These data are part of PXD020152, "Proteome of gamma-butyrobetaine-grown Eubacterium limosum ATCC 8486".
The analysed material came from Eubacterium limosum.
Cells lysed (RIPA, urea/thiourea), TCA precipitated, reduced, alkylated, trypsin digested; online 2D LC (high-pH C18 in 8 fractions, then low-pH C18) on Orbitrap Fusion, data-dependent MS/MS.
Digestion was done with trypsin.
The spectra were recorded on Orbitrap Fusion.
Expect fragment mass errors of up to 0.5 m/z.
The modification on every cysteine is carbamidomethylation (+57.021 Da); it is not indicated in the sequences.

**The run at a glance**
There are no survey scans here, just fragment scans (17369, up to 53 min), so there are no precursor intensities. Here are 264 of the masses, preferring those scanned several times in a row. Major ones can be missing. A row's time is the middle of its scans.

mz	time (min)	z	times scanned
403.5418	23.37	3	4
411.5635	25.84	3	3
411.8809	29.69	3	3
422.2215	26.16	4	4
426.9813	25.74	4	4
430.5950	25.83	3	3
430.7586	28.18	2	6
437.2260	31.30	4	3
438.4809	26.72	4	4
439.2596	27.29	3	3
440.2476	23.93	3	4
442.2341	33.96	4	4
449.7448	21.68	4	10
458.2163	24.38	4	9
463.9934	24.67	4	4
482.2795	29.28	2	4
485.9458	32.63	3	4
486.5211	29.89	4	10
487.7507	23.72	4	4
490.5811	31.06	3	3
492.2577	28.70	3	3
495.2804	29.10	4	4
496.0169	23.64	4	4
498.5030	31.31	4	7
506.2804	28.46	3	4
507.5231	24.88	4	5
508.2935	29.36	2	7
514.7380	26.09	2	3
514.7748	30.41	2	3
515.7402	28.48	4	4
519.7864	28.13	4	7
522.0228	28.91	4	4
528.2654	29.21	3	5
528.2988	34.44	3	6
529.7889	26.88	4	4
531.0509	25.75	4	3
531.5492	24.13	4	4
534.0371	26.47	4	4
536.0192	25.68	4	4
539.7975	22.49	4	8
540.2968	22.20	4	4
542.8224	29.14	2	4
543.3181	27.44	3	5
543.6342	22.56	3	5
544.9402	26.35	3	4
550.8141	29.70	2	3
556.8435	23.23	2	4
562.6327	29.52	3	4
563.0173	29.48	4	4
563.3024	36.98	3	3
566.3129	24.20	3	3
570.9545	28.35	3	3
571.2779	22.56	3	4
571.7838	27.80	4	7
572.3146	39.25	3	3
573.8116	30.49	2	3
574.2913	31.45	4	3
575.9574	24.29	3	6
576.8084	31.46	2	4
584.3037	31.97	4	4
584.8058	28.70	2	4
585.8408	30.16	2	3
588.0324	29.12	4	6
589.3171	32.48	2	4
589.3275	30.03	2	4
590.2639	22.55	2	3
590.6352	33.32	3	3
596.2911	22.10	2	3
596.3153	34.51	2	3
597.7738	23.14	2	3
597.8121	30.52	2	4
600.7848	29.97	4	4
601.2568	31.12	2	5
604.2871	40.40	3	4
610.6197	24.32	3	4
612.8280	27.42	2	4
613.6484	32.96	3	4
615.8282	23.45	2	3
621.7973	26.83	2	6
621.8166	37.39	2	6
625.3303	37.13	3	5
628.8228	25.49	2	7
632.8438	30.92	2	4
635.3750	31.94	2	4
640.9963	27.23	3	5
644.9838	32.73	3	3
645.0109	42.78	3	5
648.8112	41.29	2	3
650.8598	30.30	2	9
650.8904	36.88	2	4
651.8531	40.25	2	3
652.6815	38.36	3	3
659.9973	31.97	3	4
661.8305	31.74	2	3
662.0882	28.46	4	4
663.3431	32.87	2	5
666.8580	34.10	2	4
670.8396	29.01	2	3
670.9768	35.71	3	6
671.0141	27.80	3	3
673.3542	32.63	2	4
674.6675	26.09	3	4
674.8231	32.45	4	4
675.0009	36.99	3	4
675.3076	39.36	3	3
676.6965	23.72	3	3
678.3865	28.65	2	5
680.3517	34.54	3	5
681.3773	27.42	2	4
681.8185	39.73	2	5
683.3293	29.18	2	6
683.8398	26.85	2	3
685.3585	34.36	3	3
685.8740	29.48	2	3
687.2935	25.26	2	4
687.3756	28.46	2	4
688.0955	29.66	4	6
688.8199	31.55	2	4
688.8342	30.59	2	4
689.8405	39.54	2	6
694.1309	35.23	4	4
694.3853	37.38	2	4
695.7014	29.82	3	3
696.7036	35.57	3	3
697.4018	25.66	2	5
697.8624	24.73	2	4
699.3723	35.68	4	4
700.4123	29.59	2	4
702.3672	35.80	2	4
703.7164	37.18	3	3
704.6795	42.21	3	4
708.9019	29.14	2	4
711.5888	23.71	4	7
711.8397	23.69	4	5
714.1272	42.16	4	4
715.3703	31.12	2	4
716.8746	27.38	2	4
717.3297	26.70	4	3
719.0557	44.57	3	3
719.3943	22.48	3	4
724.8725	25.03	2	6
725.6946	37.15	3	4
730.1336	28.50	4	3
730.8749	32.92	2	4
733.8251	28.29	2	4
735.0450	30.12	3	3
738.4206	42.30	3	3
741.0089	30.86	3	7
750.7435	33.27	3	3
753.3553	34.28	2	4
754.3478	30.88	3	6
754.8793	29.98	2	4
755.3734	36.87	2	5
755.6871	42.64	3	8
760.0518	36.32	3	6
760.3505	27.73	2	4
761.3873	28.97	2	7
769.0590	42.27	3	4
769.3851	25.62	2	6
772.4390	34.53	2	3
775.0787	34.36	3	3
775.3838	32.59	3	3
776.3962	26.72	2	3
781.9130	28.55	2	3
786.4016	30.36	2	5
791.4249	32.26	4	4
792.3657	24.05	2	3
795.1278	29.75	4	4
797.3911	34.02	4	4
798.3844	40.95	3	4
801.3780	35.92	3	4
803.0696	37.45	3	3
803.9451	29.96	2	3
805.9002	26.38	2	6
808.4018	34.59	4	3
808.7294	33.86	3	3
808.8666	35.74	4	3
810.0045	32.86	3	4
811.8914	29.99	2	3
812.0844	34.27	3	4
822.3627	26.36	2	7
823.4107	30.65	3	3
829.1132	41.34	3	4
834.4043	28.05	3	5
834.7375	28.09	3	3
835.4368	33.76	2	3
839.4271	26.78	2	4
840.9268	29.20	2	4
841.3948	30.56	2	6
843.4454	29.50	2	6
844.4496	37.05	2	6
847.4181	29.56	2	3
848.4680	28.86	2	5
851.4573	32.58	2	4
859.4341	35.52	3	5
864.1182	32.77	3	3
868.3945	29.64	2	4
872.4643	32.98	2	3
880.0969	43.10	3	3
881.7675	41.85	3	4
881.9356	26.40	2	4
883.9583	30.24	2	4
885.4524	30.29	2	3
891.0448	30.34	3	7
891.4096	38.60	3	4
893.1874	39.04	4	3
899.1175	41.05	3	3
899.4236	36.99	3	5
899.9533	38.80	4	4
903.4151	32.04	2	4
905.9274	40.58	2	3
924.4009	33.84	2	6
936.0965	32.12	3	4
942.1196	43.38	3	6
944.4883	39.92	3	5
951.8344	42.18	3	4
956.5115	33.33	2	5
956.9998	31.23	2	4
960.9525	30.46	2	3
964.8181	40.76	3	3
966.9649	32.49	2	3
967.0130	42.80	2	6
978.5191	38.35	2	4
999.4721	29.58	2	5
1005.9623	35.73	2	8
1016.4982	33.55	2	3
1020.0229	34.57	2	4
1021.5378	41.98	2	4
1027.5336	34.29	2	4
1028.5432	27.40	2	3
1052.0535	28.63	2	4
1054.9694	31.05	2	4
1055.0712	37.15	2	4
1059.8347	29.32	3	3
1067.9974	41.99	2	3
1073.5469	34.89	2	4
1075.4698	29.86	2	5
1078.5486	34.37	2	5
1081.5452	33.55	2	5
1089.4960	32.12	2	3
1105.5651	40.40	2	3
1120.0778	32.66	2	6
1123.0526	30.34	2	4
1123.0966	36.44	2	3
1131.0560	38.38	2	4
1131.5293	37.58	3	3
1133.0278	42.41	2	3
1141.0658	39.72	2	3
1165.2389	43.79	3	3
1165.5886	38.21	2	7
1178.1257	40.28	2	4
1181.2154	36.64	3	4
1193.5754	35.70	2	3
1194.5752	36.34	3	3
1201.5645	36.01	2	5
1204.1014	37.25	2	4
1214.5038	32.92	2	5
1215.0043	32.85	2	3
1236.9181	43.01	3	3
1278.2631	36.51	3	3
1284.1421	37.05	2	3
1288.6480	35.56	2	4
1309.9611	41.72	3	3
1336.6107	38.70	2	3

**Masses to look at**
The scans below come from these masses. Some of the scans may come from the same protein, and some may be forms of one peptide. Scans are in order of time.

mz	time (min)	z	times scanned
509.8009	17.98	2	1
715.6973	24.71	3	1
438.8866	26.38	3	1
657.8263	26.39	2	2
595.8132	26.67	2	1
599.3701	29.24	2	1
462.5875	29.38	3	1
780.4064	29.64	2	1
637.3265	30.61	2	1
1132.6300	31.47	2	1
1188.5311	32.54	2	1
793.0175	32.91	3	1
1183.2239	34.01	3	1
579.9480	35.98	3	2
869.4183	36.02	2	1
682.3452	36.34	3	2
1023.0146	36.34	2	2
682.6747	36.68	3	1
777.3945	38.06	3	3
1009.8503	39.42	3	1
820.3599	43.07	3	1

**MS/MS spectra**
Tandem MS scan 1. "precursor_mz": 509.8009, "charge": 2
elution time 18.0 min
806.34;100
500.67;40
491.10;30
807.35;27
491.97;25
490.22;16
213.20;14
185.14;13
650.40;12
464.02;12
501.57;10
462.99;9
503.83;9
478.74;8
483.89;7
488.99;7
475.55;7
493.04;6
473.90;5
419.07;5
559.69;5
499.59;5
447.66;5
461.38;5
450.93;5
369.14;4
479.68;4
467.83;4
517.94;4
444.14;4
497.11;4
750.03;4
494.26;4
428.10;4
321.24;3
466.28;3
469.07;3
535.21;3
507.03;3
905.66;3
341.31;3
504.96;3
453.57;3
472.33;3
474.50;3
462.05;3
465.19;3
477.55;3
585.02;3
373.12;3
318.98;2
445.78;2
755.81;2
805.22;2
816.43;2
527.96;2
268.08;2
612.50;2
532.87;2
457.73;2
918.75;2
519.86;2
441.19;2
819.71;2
Leading candidate: LVGVDALGFK [99%]
Protein: V-type ATP synthase alpha chain (atpA, A0AAC9W591)
Fragment assignments: 185.14 (a_2), 213.20 (b_2), 369.14 (b_4), 464.02 (y_4), 465.19 (y_4 isotope), 466.28 (b_5-H2O), 500.67 (prec-H2O 2+), 535.21 (y_5), 650.40 (y_6 or b_7-H2O), 806.34 (y_8), 807.35 (y_8 isotope)

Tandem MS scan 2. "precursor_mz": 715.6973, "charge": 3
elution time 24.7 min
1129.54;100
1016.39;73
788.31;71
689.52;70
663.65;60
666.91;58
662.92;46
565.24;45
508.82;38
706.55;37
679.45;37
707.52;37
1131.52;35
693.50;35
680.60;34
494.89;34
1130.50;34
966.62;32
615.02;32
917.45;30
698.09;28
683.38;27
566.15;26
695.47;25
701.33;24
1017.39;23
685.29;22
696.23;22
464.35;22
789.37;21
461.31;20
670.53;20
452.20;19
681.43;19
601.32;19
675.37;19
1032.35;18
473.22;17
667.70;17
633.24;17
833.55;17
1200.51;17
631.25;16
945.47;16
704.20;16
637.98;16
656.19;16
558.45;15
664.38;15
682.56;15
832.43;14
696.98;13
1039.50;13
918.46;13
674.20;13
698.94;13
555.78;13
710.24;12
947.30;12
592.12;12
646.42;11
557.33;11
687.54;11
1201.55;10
Leading candidate: GRPYTEKIAPDEPMVTGQR [99%]
Protein: V-type ATP synthase alpha chain (atpA, A0AAC9W591)
Fragment assignments: 461.31 (y_4), 473.22 (b_8 2+), 508.82 (b_9 2+), 557.33 (b_10 2+ or b_5-H2O), 565.24 (y_10 2+), 615.02 (b_11 2+), 679.45 (b_12 2+), 704.20 (b_6), 788.31 (y_7), 789.37 (y_7 isotope), 832.43 (b_7), 917.45 (y_8), 918.46 (y_8 isotope), 945.47 (b_8), 966.62 (y_17 2+), 1016.39 (b_9), 1017.39 (b_9 isotope), 1032.35 (y_9), 1129.54 (y_10), 1130.50 (y_10 isotope), 1200.51 (y_11), 1201.55 (y_11 isotope)

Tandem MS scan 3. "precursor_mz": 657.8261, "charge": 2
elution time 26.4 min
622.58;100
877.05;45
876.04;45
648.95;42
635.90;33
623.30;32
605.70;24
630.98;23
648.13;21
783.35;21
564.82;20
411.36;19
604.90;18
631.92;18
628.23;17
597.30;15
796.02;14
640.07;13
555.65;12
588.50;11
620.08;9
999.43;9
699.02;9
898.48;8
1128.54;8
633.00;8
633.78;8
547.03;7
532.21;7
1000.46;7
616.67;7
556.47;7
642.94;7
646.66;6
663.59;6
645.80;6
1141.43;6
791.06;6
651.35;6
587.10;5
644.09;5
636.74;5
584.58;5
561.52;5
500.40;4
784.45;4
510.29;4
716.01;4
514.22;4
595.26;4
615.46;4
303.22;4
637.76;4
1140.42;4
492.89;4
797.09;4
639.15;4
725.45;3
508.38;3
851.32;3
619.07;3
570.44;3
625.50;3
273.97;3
Leading candidate: SVETDWSVHVR [99%]
Protein: V-type ATP synthase alpha chain (atpA, A0AAC9W591)
Fragment assignments: 411.36 (y_3), 500.40 (y_8 2+), 510.29 (y_4), 514.22 (b_5-H2O), 532.21 (b_5), 564.82 (y_9 2+), 597.30 (y_5), 648.95 (prec-H2O 2+), 783.35 (y_6), 784.45 (y_6 isotope), 898.48 (y_7), 999.43 (y_8), 1000.46 (y_8 isotope), 1128.54 (y_9), 1140.42 (b_10)

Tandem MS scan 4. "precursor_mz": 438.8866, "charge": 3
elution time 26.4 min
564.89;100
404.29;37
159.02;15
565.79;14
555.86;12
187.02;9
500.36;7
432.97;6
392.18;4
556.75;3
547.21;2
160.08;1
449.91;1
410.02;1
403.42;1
Leading candidate: SVETDWSVHVR [90%]
Protein: V-type ATP synthase alpha chain (atpA, A0AAC9W591)
Fragment assignments: 159.02 (W immonium), 187.02 (b_2), 392.18 (y_6 2+), 432.97 (prec-H2O 3+), 500.36 (y_8 2+), 555.86 (y_9-H2O 2+), 564.89 (y_9 2+)

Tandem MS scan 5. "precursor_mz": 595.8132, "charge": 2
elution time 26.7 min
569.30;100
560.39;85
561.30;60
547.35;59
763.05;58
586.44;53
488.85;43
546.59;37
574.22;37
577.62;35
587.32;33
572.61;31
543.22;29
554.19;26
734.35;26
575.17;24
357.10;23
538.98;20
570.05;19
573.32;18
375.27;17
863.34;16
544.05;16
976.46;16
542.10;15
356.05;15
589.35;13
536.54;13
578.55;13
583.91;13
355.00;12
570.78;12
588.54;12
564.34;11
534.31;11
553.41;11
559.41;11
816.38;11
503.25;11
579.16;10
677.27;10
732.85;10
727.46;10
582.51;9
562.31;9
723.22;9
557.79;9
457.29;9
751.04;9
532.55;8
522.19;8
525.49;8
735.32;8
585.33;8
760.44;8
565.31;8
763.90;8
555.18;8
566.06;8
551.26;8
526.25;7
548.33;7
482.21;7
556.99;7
Leading candidate: LTLECAQSIR [99%]
Protein: V-type ATP synthase alpha chain (atpA, A0AAC9W591)
Fragment assignments: 375.27 (y_3), 457.29 (b_4), 488.85 (y_8 2+), 503.25 (y_4), 574.22 (y_5), 586.44 (prec-H2O 2+), 734.35 (y_6), 735.32 (y_6 isotope), 816.38 (b_7), 863.34 (y_7), 976.46 (y_8)

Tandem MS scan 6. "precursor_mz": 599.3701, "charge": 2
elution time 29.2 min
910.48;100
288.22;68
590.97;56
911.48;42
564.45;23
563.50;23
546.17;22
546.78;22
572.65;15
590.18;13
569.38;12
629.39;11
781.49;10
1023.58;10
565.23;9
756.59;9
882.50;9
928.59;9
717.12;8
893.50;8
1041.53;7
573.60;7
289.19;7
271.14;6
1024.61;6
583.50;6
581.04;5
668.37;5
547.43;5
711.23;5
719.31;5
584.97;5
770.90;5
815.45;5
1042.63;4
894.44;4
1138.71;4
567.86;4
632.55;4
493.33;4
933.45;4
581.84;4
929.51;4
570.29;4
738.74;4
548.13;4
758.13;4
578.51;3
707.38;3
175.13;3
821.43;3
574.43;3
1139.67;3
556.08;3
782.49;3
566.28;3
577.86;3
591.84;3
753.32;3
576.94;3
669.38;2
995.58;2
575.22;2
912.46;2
Leading candidate: RLIGEVIELR [99%]
Protein: V-type ATP synthase alpha chain (atpA, A0AAC9W591)
Fragment assignments: 175.13 (y_1), 271.14 (y_2-NH3), 288.22 (y_2), 569.38 (b_5), 570.29 (b_5 isotope), 590.18 (prec-H2O 2+), 629.39 (y_5), 668.37 (b_6), 669.38 (b_6 isotope), 781.49 (b_7), 782.49 (b_7 isotope), 815.45 (y_7), 882.50 (a_8), 893.50 (b_8-NH3), 894.44 (b_8-NH3 isotope), 910.48 (b_8), 911.48 (b_8 isotope), 928.59 (y_8), 929.51 (y_8 isotope), 995.58 (a_9), 1023.58 (b_9), 1041.53 (y_9), 1042.63 (y_9 isotope)

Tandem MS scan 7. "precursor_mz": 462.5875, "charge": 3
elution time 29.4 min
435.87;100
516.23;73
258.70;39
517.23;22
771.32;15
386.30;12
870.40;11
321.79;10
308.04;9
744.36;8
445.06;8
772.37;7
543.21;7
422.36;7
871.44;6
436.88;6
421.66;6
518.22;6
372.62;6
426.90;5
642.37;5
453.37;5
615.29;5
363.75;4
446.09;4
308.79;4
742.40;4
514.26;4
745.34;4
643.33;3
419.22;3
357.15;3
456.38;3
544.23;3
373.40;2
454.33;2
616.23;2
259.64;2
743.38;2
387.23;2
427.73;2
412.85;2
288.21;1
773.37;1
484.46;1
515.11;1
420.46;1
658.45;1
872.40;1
Leading candidate: KDGEIVEVPMLR [99%]
Protein: V-type ATP synthase alpha chain (atpA, A0AAC9W591)
Fragment assignments: 258.70 (y_4 2+), 308.04 (y_5 2+), 321.79 (b_6 2+), 372.62 (y_6 2+), 386.30 (b_7 2+), 419.22 (y_3), 422.36 (y_7 2+), 435.87 (b_8 2+), 516.23 (y_4), 517.23 (y_4 isotope), 615.29 (y_5), 616.23 (y_5 isotope), 642.37 (b_6), 744.36 (y_6), 745.34 (y_6 isotope), 771.32 (b_7), 772.37 (b_7 isotope), 870.40 (b_8), 871.44 (b_8 isotope)

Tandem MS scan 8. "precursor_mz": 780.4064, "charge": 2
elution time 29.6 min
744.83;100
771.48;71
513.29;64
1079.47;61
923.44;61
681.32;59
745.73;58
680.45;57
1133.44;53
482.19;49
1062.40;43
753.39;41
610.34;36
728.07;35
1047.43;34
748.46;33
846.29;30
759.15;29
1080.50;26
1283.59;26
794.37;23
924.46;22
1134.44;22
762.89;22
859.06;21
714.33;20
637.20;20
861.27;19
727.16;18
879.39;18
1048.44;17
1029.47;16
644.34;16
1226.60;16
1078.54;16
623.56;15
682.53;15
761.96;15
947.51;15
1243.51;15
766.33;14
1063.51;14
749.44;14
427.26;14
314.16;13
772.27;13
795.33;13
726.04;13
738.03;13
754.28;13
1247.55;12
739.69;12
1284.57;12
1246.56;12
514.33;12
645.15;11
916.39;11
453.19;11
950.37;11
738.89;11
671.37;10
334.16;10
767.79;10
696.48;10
Leading candidate: TVLIAN(+0.98)TSDMPVAAR [99%]
Protein: V-type ATP synthase alpha chain (atpA, A0AAC9W591)
Fragment assignments: 314.16 (b_3), 427.26 (b_4), 513.29 (y_5), 514.33 (y_5 isotope), 644.34 (y_6), 680.45 (y_13 2+), 714.33 (b_7), 771.48 (prec-H2O 2+), 846.29 (y_8), 916.39 (b_9), 947.51 (y_9), 1029.47 (b_10-H2O), 1047.43 (b_10), 1048.44 (b_10 isotope), 1062.40 (y_10), 1063.51 (y_10 isotope), 1133.44 (y_11), 1134.44 (y_11 isotope), 1226.60 (b_12-NH3), 1243.51 (b_12), 1246.56 (y_12)

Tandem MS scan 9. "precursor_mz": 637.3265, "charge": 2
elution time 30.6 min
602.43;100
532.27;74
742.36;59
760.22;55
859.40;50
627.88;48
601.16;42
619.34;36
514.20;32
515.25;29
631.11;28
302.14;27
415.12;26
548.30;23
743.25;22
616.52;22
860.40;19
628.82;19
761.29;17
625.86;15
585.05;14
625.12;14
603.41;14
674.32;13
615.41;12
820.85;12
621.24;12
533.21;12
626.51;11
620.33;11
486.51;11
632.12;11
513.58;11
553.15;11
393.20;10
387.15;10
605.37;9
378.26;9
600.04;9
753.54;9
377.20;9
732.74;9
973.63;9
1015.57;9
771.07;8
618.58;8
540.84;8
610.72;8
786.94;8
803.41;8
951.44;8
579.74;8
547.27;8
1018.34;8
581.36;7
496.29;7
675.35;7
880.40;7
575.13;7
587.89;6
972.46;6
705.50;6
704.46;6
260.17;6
Leading candidate: DGEIVEVPM(+15.99)LR [99%]
Protein: V-type ATP synthase alpha chain (atpA, A0AAC9W591)
Fragment assignments: 302.14 (b_3), 387.15 (a_4), 415.12 (b_4), 496.29 (b_5-H2O), 514.20 (b_5), 532.27 (y_4), 533.21 (y_4 isotope), 579.74 (y_10 2+), 627.88 (prec-H2O 2+), 742.36 (b_7), 743.25 (b_7 isotope), 760.22 (y_6), 761.29 (y_6 isotope), 859.40 (y_7), 860.40 (y_7 isotope), 972.46 (y_8)

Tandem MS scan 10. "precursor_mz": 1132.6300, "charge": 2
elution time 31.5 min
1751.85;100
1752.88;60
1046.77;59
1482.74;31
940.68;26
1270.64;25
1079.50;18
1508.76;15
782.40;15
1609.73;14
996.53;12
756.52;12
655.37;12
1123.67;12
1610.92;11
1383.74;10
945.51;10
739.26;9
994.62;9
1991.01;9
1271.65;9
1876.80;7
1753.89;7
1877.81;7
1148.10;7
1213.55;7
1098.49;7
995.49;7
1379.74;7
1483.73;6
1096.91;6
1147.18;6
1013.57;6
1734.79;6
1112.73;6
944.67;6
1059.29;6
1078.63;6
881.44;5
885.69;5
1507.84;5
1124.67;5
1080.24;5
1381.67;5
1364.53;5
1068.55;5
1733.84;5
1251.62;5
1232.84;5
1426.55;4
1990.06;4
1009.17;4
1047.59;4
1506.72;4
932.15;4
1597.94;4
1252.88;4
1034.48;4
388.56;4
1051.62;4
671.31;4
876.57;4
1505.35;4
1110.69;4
Leading candidate: GDVLKPGDVIGTVQETPAVLQK [99%]
Protein: V-type ATP synthase alpha chain (atpA, A0AAC9W591)
Fragment assignments: 655.37 (y_6), 739.26 (y_7-NH3), 756.52 (y_7), 782.40 (b_8), 876.57 (y_17 2+), 881.44 (b_9), 885.69 (y_8), 940.68 (y_18 2+), 994.62 (b_10), 996.53 (y_9-NH3), 1013.57 (y_9), 1034.48 (b_11-NH3), 1046.77 (y_20 2+), 1051.62 (b_11), 1112.73 (y_10), 1123.67 (prec-H2O 2+), 1213.55 (y_11), 1251.62 (b_13), 1270.64 (y_12), 1271.65 (y_12 isotope), 1379.74 (b_14), 1383.74 (y_13), 1482.74 (y_14), 1483.73 (y_14 isotope), 1508.76 (b_15), 1597.94 (y_15), 1609.73 (b_16), 1610.92 (b_16 isotope), 1733.84 (y_17-H2O), 1734.79 (y_17-NH3), 1751.85 (y_17), 1752.88 (y_17 isotope), 1876.80 (b_19), 1877.81 (b_19 isotope), 1990.06 (b_20)

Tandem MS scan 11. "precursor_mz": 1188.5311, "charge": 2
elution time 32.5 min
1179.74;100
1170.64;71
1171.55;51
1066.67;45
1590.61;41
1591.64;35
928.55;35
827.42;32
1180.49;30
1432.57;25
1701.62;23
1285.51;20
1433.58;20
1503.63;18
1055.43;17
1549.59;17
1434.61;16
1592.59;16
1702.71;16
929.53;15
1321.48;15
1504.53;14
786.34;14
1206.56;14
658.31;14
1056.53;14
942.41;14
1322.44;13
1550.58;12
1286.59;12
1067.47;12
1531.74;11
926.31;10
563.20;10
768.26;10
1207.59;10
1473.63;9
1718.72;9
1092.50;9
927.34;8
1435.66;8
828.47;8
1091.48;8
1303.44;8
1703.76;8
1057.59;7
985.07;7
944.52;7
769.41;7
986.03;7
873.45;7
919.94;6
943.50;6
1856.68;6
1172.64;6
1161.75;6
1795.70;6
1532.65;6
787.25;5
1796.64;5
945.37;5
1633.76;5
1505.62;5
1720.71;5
Leading candidate: EDYLHQSAFDDIDTYSSLEK [99%]
Protein: V-type ATP synthase alpha chain (atpA, A0AAC9W591)
Fragment assignments: 563.20 (y_5), 658.31 (b_5), 768.26 (b_6-H2O), 786.34 (b_6), 787.25 (b_6 isotope), 827.42 (y_7), 828.47 (y_7 isotope), 873.45 (b_7), 926.31 (b_8-H2O), 928.55 (y_16 2+), 942.41 (y_8), 943.50 (y_8 isotope), 944.52 (b_8), 945.37 (b_8 isotope), 985.07 (y_17 2+), 1055.43 (y_9), 1056.53 (y_9 isotope), 1066.67 (y_18 2+), 1091.48 (b_9), 1170.64 (y_10), 1171.55 (y_10 isotope), 1179.74 (prec-H2O 2+), 1206.56 (b_10), 1207.59 (b_10 isotope), 1285.51 (y_11), 1286.59 (y_11 isotope), 1303.44 (b_11-H2O), 1321.48 (b_11), 1322.44 (b_11 isotope), 1432.57 (y_12), 1433.58 (y_12 isotope), 1434.61 (b_12), 1435.66 (b_12 isotope), 1503.63 (y_13), 1504.53 (y_13 isotope), 1549.59 (b_13), 1550.58 (b_13 isotope), 1590.61 (y_14), 1591.64 (y_14 isotope), 1633.76 (b_14-NH3), 1701.62 (y_15-NH3), 1702.71 (y_15-NH3 isotope), 1718.72 (y_15), 1795.70 (b_15-H2O)

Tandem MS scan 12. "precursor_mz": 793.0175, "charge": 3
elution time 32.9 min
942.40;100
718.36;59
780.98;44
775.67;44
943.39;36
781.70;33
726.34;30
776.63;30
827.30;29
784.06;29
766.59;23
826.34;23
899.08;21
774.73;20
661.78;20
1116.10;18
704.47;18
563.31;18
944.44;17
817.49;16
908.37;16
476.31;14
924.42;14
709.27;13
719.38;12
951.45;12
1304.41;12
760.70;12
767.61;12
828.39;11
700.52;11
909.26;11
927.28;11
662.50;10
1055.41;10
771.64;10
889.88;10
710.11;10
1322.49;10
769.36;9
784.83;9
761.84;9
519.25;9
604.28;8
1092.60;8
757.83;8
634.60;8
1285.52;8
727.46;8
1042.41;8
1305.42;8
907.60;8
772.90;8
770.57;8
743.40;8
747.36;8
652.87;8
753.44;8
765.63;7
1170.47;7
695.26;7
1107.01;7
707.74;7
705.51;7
Compared with scan 11, the neutral mass is about 0.98 Da heavier. Recurring here: scan 11's y_5, y_7, y_8, y_9, y_10 and y_11.
Leading candidate: EDYLHQ(+0.98)SAFDDIDTYSSLEK [75%]
Protein: V-type ATP synthase alpha chain (atpA, A0AAC9W591), if the peptide is right
Fragment assignments: 476.31 (y_4), 563.31 (y_5), 604.28 (b_10 2+), 652.87 (b_11-H2O 2+), 661.78 (b_11 2+), 707.74 (y_12-H2O 2+), 709.27 (b_12-H2O 2+ or y_6-NH3), 718.36 (b_12 2+), 726.34 (y_6), 727.46 (y_6 isotope), 743.40 (y_13-H2O 2+), 769.36 (b_6-H2O), 775.67 (b_13 2+), 817.49 (b_14-H2O 2+), 826.34 (b_14 2+), 827.30 (y_7), 828.39 (y_7 isotope), 899.08 (b_15-H2O 2+), 924.42 (y_8-H2O), 927.28 (b_8-H2O), 942.40 (y_8), 943.39 (y_8 isotope), 951.45 (b_16 2+), 1042.41 (b_18-H2O 2+), 1055.41 (y_9), 1107.01 (b_19-H2O 2+), 1116.10 (b_19 2+), 1170.47 (y_10), 1285.52 (y_11), 1322.49 (b_11)

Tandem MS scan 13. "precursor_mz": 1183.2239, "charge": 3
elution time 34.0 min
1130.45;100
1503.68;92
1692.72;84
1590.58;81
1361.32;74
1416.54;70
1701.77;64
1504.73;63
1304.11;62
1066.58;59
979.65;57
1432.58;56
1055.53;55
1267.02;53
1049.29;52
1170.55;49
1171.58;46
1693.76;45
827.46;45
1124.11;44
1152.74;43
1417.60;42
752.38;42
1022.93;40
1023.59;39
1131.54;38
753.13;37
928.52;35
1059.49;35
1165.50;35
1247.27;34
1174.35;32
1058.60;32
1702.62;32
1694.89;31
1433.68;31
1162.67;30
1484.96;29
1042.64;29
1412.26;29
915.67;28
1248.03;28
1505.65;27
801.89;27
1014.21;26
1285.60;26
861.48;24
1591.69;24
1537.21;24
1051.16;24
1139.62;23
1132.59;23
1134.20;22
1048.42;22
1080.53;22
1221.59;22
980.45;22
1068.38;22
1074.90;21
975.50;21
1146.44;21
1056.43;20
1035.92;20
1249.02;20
Against scan 11, this peptide measures about 1171.60 Da heavier. The peaks in common include scan 11's y_9, y_10, y_11, y_12, y_13, y_14, y_16 2+ and y_18 2+.
Leading candidate: LTLECAQSIREDYLHQSAFDDIDTYSSLEK [90%]
Protein: V-type ATP synthase alpha chain (atpA, A0AAC9W591)
Fragment assignments: 827.46 (y_7), 915.67 (b_15 2+), 928.52 (y_16 2+), 979.65 (b_16 2+), 1014.21 (b_17-H2O 2+), 1022.93 (b_17 2+), 1055.53 (y_9), 1056.43 (y_9 isotope), 1058.60 (b_18 2+), 1066.58 (y_18 2+), 1124.11 (y_19 2+), 1170.55 (y_10), 1171.58 (y_10 isotope), 1247.27 (b_21 2+), 1267.02 (y_21 2+), 1285.60 (y_11), 1304.11 (b_22 2+), 1361.32 (b_23 2+), 1416.54 (b_12), 1417.60 (b_12 isotope), 1432.58 (y_12), 1433.68 (y_12 isotope), 1503.68 (y_13), 1504.73 (y_13 isotope), 1590.58 (y_14), 1591.69 (y_14 isotope), 1692.72 (b_14), 1693.76 (b_14 isotope)

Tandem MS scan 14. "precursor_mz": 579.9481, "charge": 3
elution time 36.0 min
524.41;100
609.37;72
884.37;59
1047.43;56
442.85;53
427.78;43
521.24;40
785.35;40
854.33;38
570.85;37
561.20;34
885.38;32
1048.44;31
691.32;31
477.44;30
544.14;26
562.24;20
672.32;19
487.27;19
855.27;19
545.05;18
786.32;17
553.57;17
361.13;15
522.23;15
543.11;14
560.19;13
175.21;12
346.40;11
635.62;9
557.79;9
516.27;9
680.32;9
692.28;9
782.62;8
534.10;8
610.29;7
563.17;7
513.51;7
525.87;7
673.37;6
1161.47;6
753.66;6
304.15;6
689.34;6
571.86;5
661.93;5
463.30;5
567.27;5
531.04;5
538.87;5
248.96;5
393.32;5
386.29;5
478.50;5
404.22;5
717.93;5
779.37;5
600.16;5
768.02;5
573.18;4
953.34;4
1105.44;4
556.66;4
Leading candidate: WADADIIVYIGCGER [99%]
Protein: V-type ATP synthase alpha chain (atpA, A0AAC9W591)
Fragment assignments: 175.21 (y_1), 304.15 (y_2), 346.40 (y_6 2+), 361.13 (y_3), 393.32 (b_7 2+), 427.78 (y_7 2+), 442.85 (b_8 2+), 477.44 (y_8 2+), 521.24 (y_4), 522.23 (y_4 isotope), 524.41 (b_9 2+), 534.10 (y_9 2+), 560.19 (y_5-H2O), 561.20 (y_5-NH3), 609.37 (b_11 2+), 672.32 (b_6), 680.32 (b_12-H2O 2+), 689.34 (b_12 2+), 691.32 (y_6), 692.28 (y_6 isotope), 717.93 (b_13 2+), 782.62 (b_14 2+), 785.35 (b_7), 786.32 (b_7 isotope), 854.33 (y_7), 855.27 (y_7 isotope), 884.37 (b_8), 885.38 (b_8 isotope), 953.34 (y_8), 1047.43 (b_9), 1048.44 (b_9 isotope)

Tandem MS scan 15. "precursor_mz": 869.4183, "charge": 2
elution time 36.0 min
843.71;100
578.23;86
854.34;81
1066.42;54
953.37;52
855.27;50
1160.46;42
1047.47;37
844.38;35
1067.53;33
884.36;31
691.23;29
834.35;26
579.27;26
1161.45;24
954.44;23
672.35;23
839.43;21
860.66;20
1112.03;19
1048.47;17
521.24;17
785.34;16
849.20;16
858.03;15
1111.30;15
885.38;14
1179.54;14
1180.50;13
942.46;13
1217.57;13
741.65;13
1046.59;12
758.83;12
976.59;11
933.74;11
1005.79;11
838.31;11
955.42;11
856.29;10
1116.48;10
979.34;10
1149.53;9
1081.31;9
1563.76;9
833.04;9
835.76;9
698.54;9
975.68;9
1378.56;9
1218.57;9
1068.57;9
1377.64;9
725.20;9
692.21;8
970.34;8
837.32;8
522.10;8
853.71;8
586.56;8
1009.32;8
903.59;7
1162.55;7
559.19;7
Same neutral mass as scan 14, at another charge and at about the same time. The peaks in common include that scan's b_6, b_7, b_8, b_9, y_4, y_6, y_7 and y_8.
Leading candidate: WADADIIVYIGCGER [99%]
Protein: V-type ATP synthase alpha chain (atpA, A0AAC9W591)
Fragment assignments: 521.24 (y_4), 559.19 (b_5), 578.23 (y_5), 579.27 (y_5 isotope), 672.35 (b_6), 691.23 (y_6), 692.21 (y_6 isotope), 785.34 (b_7), 837.32 (y_7-NH3), 854.34 (y_7), 855.27 (y_7 isotope), 860.66 (prec-H2O 2+), 884.36 (b_8), 885.38 (b_8 isotope), 953.37 (y_8), 954.44 (y_8 isotope), 1047.47 (b_9), 1066.42 (y_9), 1067.53 (y_9 isotope), 1160.46 (b_10), 1161.45 (b_10 isotope), 1179.54 (y_10), 1217.57 (b_11), 1218.57 (b_11 isotope), 1377.64 (b_12), 1378.56 (b_12 isotope), 1563.76 (b_14)

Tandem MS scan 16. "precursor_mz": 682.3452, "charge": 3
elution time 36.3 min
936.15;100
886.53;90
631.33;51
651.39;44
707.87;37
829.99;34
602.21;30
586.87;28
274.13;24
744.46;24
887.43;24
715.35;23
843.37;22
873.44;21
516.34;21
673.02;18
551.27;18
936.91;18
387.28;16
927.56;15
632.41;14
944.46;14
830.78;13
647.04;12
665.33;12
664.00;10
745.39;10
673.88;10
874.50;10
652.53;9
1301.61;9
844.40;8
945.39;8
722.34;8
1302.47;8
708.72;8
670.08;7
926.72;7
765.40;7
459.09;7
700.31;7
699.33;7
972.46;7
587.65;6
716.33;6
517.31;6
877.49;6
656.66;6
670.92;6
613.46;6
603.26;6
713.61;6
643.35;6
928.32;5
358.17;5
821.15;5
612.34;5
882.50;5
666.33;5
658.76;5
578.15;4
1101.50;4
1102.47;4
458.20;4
Leading candidate: QTMQILQEEAELDEIVR [99%]
Protein: V-type ATP synthase alpha chain (atpA, A0AAC9W591)
Fragment assignments: 274.13 (y_2), 387.28 (y_3), 516.34 (y_4), 517.31 (y_4 isotope), 551.27 (b_9 2+), 586.87 (b_10 2+), 602.21 (b_5 or y_10 2+), 631.33 (y_5), 632.41 (y_5 isotope), 651.39 (b_11 2+), 707.87 (b_12 2+), 715.35 (b_6), 716.33 (b_6 isotope), 722.34 (y_12 2+), 744.46 (y_6), 745.39 (y_6 isotope), 765.40 (b_13 2+), 829.99 (b_14 2+), 843.37 (b_7), 844.40 (b_7 isotope), 873.44 (y_7), 874.50 (y_7 isotope), 877.49 (b_15-H2O 2+), 886.53 (b_15 2+), 936.15 (b_16 2+), 944.46 (y_8), 945.39 (y_8 isotope), 972.46 (b_8), 1101.50 (b_9), 1301.61 (b_11), 1302.47 (b_11 isotope)

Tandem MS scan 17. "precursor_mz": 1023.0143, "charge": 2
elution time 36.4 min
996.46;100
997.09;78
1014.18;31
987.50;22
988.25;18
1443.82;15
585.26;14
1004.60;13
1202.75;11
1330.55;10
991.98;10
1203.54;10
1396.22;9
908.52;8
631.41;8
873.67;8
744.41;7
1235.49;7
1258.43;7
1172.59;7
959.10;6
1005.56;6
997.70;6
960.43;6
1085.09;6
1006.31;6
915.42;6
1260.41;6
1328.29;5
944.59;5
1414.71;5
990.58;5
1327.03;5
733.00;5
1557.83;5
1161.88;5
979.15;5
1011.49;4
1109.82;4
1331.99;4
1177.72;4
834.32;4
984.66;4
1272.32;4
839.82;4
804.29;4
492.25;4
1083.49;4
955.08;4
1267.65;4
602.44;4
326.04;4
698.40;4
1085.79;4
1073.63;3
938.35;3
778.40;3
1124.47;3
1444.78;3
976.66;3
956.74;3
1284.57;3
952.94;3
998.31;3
The same neutral mass as scan 16, at another charge and at about the same time. Shared peaks include scan 16's y_5, y_6 and y_7.
Leading candidate: QTMQILQEEAELDEIVR [99%]
Protein: V-type ATP synthase alpha chain (atpA, A0AAC9W591)
Fragment assignments: 585.26 (b_5-NH3), 602.44 (b_5), 631.41 (y_5), 698.40 (b_6-NH3), 744.41 (y_6), 873.67 (y_7), 908.52 (y_15 2+), 959.10 (y_16 2+), 1014.18 (prec-H2O 2+), 1083.49 (b_9-H2O), 1172.59 (b_10), 1202.75 (y_10), 1284.57 (b_11-NH3), 1330.55 (y_11), 1414.71 (b_12), 1443.82 (y_12), 1444.78 (y_12 isotope)

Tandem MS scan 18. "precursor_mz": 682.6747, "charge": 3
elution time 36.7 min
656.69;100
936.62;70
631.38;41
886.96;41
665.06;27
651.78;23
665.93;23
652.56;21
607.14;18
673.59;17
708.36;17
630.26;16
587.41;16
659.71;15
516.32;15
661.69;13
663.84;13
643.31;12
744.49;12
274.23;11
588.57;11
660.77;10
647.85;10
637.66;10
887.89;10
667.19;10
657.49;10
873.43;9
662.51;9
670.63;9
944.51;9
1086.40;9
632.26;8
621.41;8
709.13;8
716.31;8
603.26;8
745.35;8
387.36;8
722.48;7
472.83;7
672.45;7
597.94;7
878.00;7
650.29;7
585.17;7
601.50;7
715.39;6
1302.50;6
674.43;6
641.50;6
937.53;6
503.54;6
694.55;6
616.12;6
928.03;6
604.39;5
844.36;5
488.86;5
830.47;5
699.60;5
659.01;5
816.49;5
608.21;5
Compared with scan 17, this peptide measures about 0.99 Da heavier. The peaks in common include that scan's y_5, y_6 and y_7.
Leading candidate: Q(+0.98)TMQILQEEAELDEIVR [60%]; alternatively QTMQ(+0.98)ILQEEAELDEIVR [35%]
Same sequence; the site is what is uncertain.
Protein: V-type ATP synthase alpha chain (atpA, A0AAC9W591)
Fragment assignments under the best match: 274.23 (y_2), 387.36 (y_3), 472.83 (y_8 2+), 516.32 (y_4), 587.41 (b_10 2+), 603.26 (b_5), 631.38 (y_5), 632.26 (y_5 isotope), 651.78 (b_11 2+), 708.36 (b_12 2+), 716.31 (b_6), 722.48 (y_12 2+), 744.49 (y_6), 816.49 (a_7), 830.47 (b_14 2+), 844.36 (b_7), 873.43 (y_7), 878.00 (b_15-H2O 2+), 886.96 (b_15 2+), 936.62 (b_16 2+), 944.51 (y_8), 1302.50 (b_11)

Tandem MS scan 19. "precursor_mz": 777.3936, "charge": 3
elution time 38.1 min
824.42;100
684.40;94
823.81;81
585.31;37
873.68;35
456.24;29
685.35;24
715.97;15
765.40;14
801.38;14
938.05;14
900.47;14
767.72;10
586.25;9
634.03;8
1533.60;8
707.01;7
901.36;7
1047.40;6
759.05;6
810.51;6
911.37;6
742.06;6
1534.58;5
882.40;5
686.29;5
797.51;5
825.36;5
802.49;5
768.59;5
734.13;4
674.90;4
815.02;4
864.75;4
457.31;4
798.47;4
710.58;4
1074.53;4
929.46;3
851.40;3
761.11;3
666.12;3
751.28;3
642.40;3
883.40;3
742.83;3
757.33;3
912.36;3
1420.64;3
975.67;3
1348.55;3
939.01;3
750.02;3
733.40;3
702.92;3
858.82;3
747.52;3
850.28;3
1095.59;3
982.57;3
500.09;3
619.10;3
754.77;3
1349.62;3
Leading candidate: LEGTVDWVFDGEANIVEPIAR [99%]
Protein: V-type ATP synthase alpha chain (atpA, A0AAC9W591)
Fragment assignments: 456.24 (y_4), 457.31 (y_4 isotope), 585.31 (y_5), 586.25 (y_5 isotope), 634.03 (y_12-NH3 2+), 642.40 (y_12 2+), 674.90 (b_12 2+), 684.40 (y_6), 685.35 (y_6 isotope), 715.97 (y_13 2+), 765.40 (y_14 2+), 767.72 (b_14 2+), 797.51 (y_7), 801.38 (b_7), 802.49 (b_7 isotope), 823.81 (b_15 2+), 873.68 (b_16 2+), 882.40 (b_8-H2O), 883.40 (b_8-H2O isotope), 900.47 (b_8), 901.36 (b_8 isotope), 938.05 (b_17 2+), 982.57 (y_9), 1047.40 (b_9), 1348.55 (b_12), 1349.62 (b_12 isotope), 1533.60 (b_14), 1534.58 (b_14 isotope)

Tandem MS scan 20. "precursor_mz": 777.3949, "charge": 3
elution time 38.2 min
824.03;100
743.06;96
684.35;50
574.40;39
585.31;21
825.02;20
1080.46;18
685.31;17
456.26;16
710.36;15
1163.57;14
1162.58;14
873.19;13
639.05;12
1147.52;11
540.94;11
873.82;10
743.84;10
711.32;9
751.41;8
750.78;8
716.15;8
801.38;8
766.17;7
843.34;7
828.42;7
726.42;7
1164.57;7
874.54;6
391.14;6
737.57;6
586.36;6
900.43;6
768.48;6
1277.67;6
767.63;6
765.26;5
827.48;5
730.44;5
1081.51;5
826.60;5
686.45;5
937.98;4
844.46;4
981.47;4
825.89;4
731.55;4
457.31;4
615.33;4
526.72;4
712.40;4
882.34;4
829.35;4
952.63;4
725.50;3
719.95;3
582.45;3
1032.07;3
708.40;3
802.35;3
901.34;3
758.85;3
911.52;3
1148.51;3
The same precursor as scan 19 and at about the same time. Recurring here: scan 19's b_7, b_8, b_15 2+, b_16 2+, b_17 2+, y_4, y_5 and y_6.
Leading candidate: LEGTVDWVFDGEANIVEPIAR [90%]
Protein: V-type ATP synthase alpha chain (atpA, A0AAC9W591)
Fragment assignments: 456.26 (y_4), 457.31 (y_4 isotope), 585.31 (y_5), 586.36 (y_5 isotope), 615.33 (b_6), 684.35 (y_6), 685.31 (y_6 isotope), 710.36 (b_13 2+), 801.38 (b_7), 802.35 (b_7 isotope), 824.03 (b_15 2+), 873.19 (b_16 2+), 900.43 (b_8), 901.34 (b_8 isotope), 911.52 (y_8), 937.98 (b_17 2+), 1162.58 (b_10)

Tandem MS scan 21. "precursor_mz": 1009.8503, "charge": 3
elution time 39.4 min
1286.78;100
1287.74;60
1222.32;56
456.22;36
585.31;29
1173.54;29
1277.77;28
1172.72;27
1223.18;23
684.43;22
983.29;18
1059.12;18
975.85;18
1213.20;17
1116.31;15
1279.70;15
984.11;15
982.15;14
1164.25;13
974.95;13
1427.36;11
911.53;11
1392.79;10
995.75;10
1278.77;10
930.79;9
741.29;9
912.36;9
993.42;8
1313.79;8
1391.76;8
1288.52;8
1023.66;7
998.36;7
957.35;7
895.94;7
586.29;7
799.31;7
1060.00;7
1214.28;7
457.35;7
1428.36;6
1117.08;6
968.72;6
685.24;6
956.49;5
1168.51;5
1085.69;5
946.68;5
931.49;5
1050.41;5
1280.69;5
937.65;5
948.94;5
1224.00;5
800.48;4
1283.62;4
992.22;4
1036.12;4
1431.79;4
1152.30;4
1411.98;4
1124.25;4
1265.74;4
Against scan 20, this peptide measures about 697.37 Da heavier. Recurring here: scan 20's y_4, y_5, y_6 and y_8. Shifted by that mass, divided by the ion's charge: scan 20's b_13 2+ to 1059.12 (b_19 2+ here), b_15 2+ to 1172.72 (b_21 2+ here), b_16 2+ to 1222.32 (b_22 2+ here), b_17 2+ to 1286.78 (b_23 2+ here).
Leading candidate: IMMPPKLEGTVDWVFDGEANIVEPIAR [90%]
Protein: V-type ATP synthase alpha chain (atpA, A0AAC9W591)
Fragment assignments: 456.22 (y_4), 457.35 (y_4 isotope), 585.31 (y_5), 586.29 (y_5 isotope), 684.43 (y_6), 685.24 (y_6 isotope), 799.31 (b_14 2+), 911.53 (y_8), 930.79 (b_16 2+), 956.49 (y_17-H2O 2+), 1023.66 (b_18 2+), 1059.12 (b_19 2+), 1116.31 (b_20 2+), 1168.51 (y_11), 1172.72 (b_21 2+), 1213.20 (b_22-H2O 2+), 1222.32 (b_22 2+), 1277.77 (b_23-H2O 2+), 1283.62 (y_12), 1286.78 (b_23 2+), 1391.76 (b_25 2+), 1427.36 (b_26 2+)

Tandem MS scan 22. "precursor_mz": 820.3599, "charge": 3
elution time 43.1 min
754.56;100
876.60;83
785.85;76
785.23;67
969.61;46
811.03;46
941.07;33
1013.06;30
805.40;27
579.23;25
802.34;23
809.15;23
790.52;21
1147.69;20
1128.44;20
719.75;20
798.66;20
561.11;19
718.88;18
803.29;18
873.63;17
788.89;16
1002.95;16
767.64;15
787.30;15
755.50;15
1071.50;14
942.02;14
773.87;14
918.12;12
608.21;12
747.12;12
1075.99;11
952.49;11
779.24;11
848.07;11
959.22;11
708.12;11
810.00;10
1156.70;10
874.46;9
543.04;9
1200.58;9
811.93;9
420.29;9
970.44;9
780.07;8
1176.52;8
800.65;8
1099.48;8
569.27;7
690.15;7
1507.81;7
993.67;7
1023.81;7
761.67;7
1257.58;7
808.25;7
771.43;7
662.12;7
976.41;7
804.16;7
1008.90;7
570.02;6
Leading candidate: FPAIAAEM(+15.99)EAEFLALMEGSGDDE [90%]
Protein: V-type ATP synthase alpha chain (atpA, A0AAC9W591)
Fragment assignments: 561.11 (y_6-H2O), 579.23 (y_6), 690.15 (y_7-H2O), 708.12 (y_7), 718.88 (b_13 2+), 754.56 (b_14 2+), 811.03 (b_15 2+), 876.60 (b_16 2+), 941.07 (b_17 2+), 952.49 (y_9), 969.61 (b_18 2+), 976.41 (b_9), 1013.06 (b_19 2+), 1147.69 (b_22-H2O 2+ or y_22-H2O 2+), 1156.70 (b_22 2+), 1176.52 (b_11), 1507.81 (b_14)

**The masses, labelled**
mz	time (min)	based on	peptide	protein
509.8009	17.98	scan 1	LVGVDALGFK	atpA
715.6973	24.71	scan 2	GRPYTEKIAPDEPMVTGQR	atpA
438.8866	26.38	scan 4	SVETDWSVHVR	atpA
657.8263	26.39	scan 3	SVETDWSVHVR	atpA
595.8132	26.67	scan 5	LTLECAQSIR	atpA
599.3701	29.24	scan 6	RLIGEVIELR	atpA
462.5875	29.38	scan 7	KDGEIVEVPMLR	atpA
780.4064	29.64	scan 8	TVLIAN(+0.98)TSDMPVAAR	atpA
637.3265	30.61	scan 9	DGEIVEVPM(+15.99)LR	atpA
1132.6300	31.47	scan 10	GDVLKPGDVIGTVQETPAVLQK	atpA
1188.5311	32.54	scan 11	EDYLHQSAFDDIDTYSSLEK	atpA
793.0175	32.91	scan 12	EDYLHQ(+0.98)SAFDDIDTYSSLEK (uncertain)	atpA, if the peptide is right
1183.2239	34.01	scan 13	LTLECAQSIREDYLHQSAFDDIDTYSSLEK	atpA
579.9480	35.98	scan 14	WADADIIVYIGCGER	atpA
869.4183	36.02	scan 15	WADADIIVYIGCGER	atpA
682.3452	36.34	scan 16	QTMQILQEEAELDEIVR	atpA
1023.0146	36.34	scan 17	QTMQILQEEAELDEIVR	atpA
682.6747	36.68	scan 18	Q(+0.98)TMQILQEEAELDEIVR (site uncertain)	atpA
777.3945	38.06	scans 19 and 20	LEGTVDWVFDGEANIVEPIAR	atpA
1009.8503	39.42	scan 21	IMMPPKLEGTVDWVFDGEANIVEPIAR	atpA
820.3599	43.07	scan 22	FPAIAAEM(+15.99)EAEFLALMEGSGDDE	atpA

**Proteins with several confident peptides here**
- Scans 1, 2, 3, 4, 5, 6, 7, 8, 9, 10, 11, 13, 14, 15, 16, 17, 18, 19, 20, 21 and 22: 16 peptides of V-type ATP synthase alpha chain (atpA, A0AAC9W591). These scans cover residues 35-44, 127-175, 179-190, 197-215, 249-263, 290-304, 449-486, 489-518 and 570-592 of its 592 residues. Scan 12 may belong here too.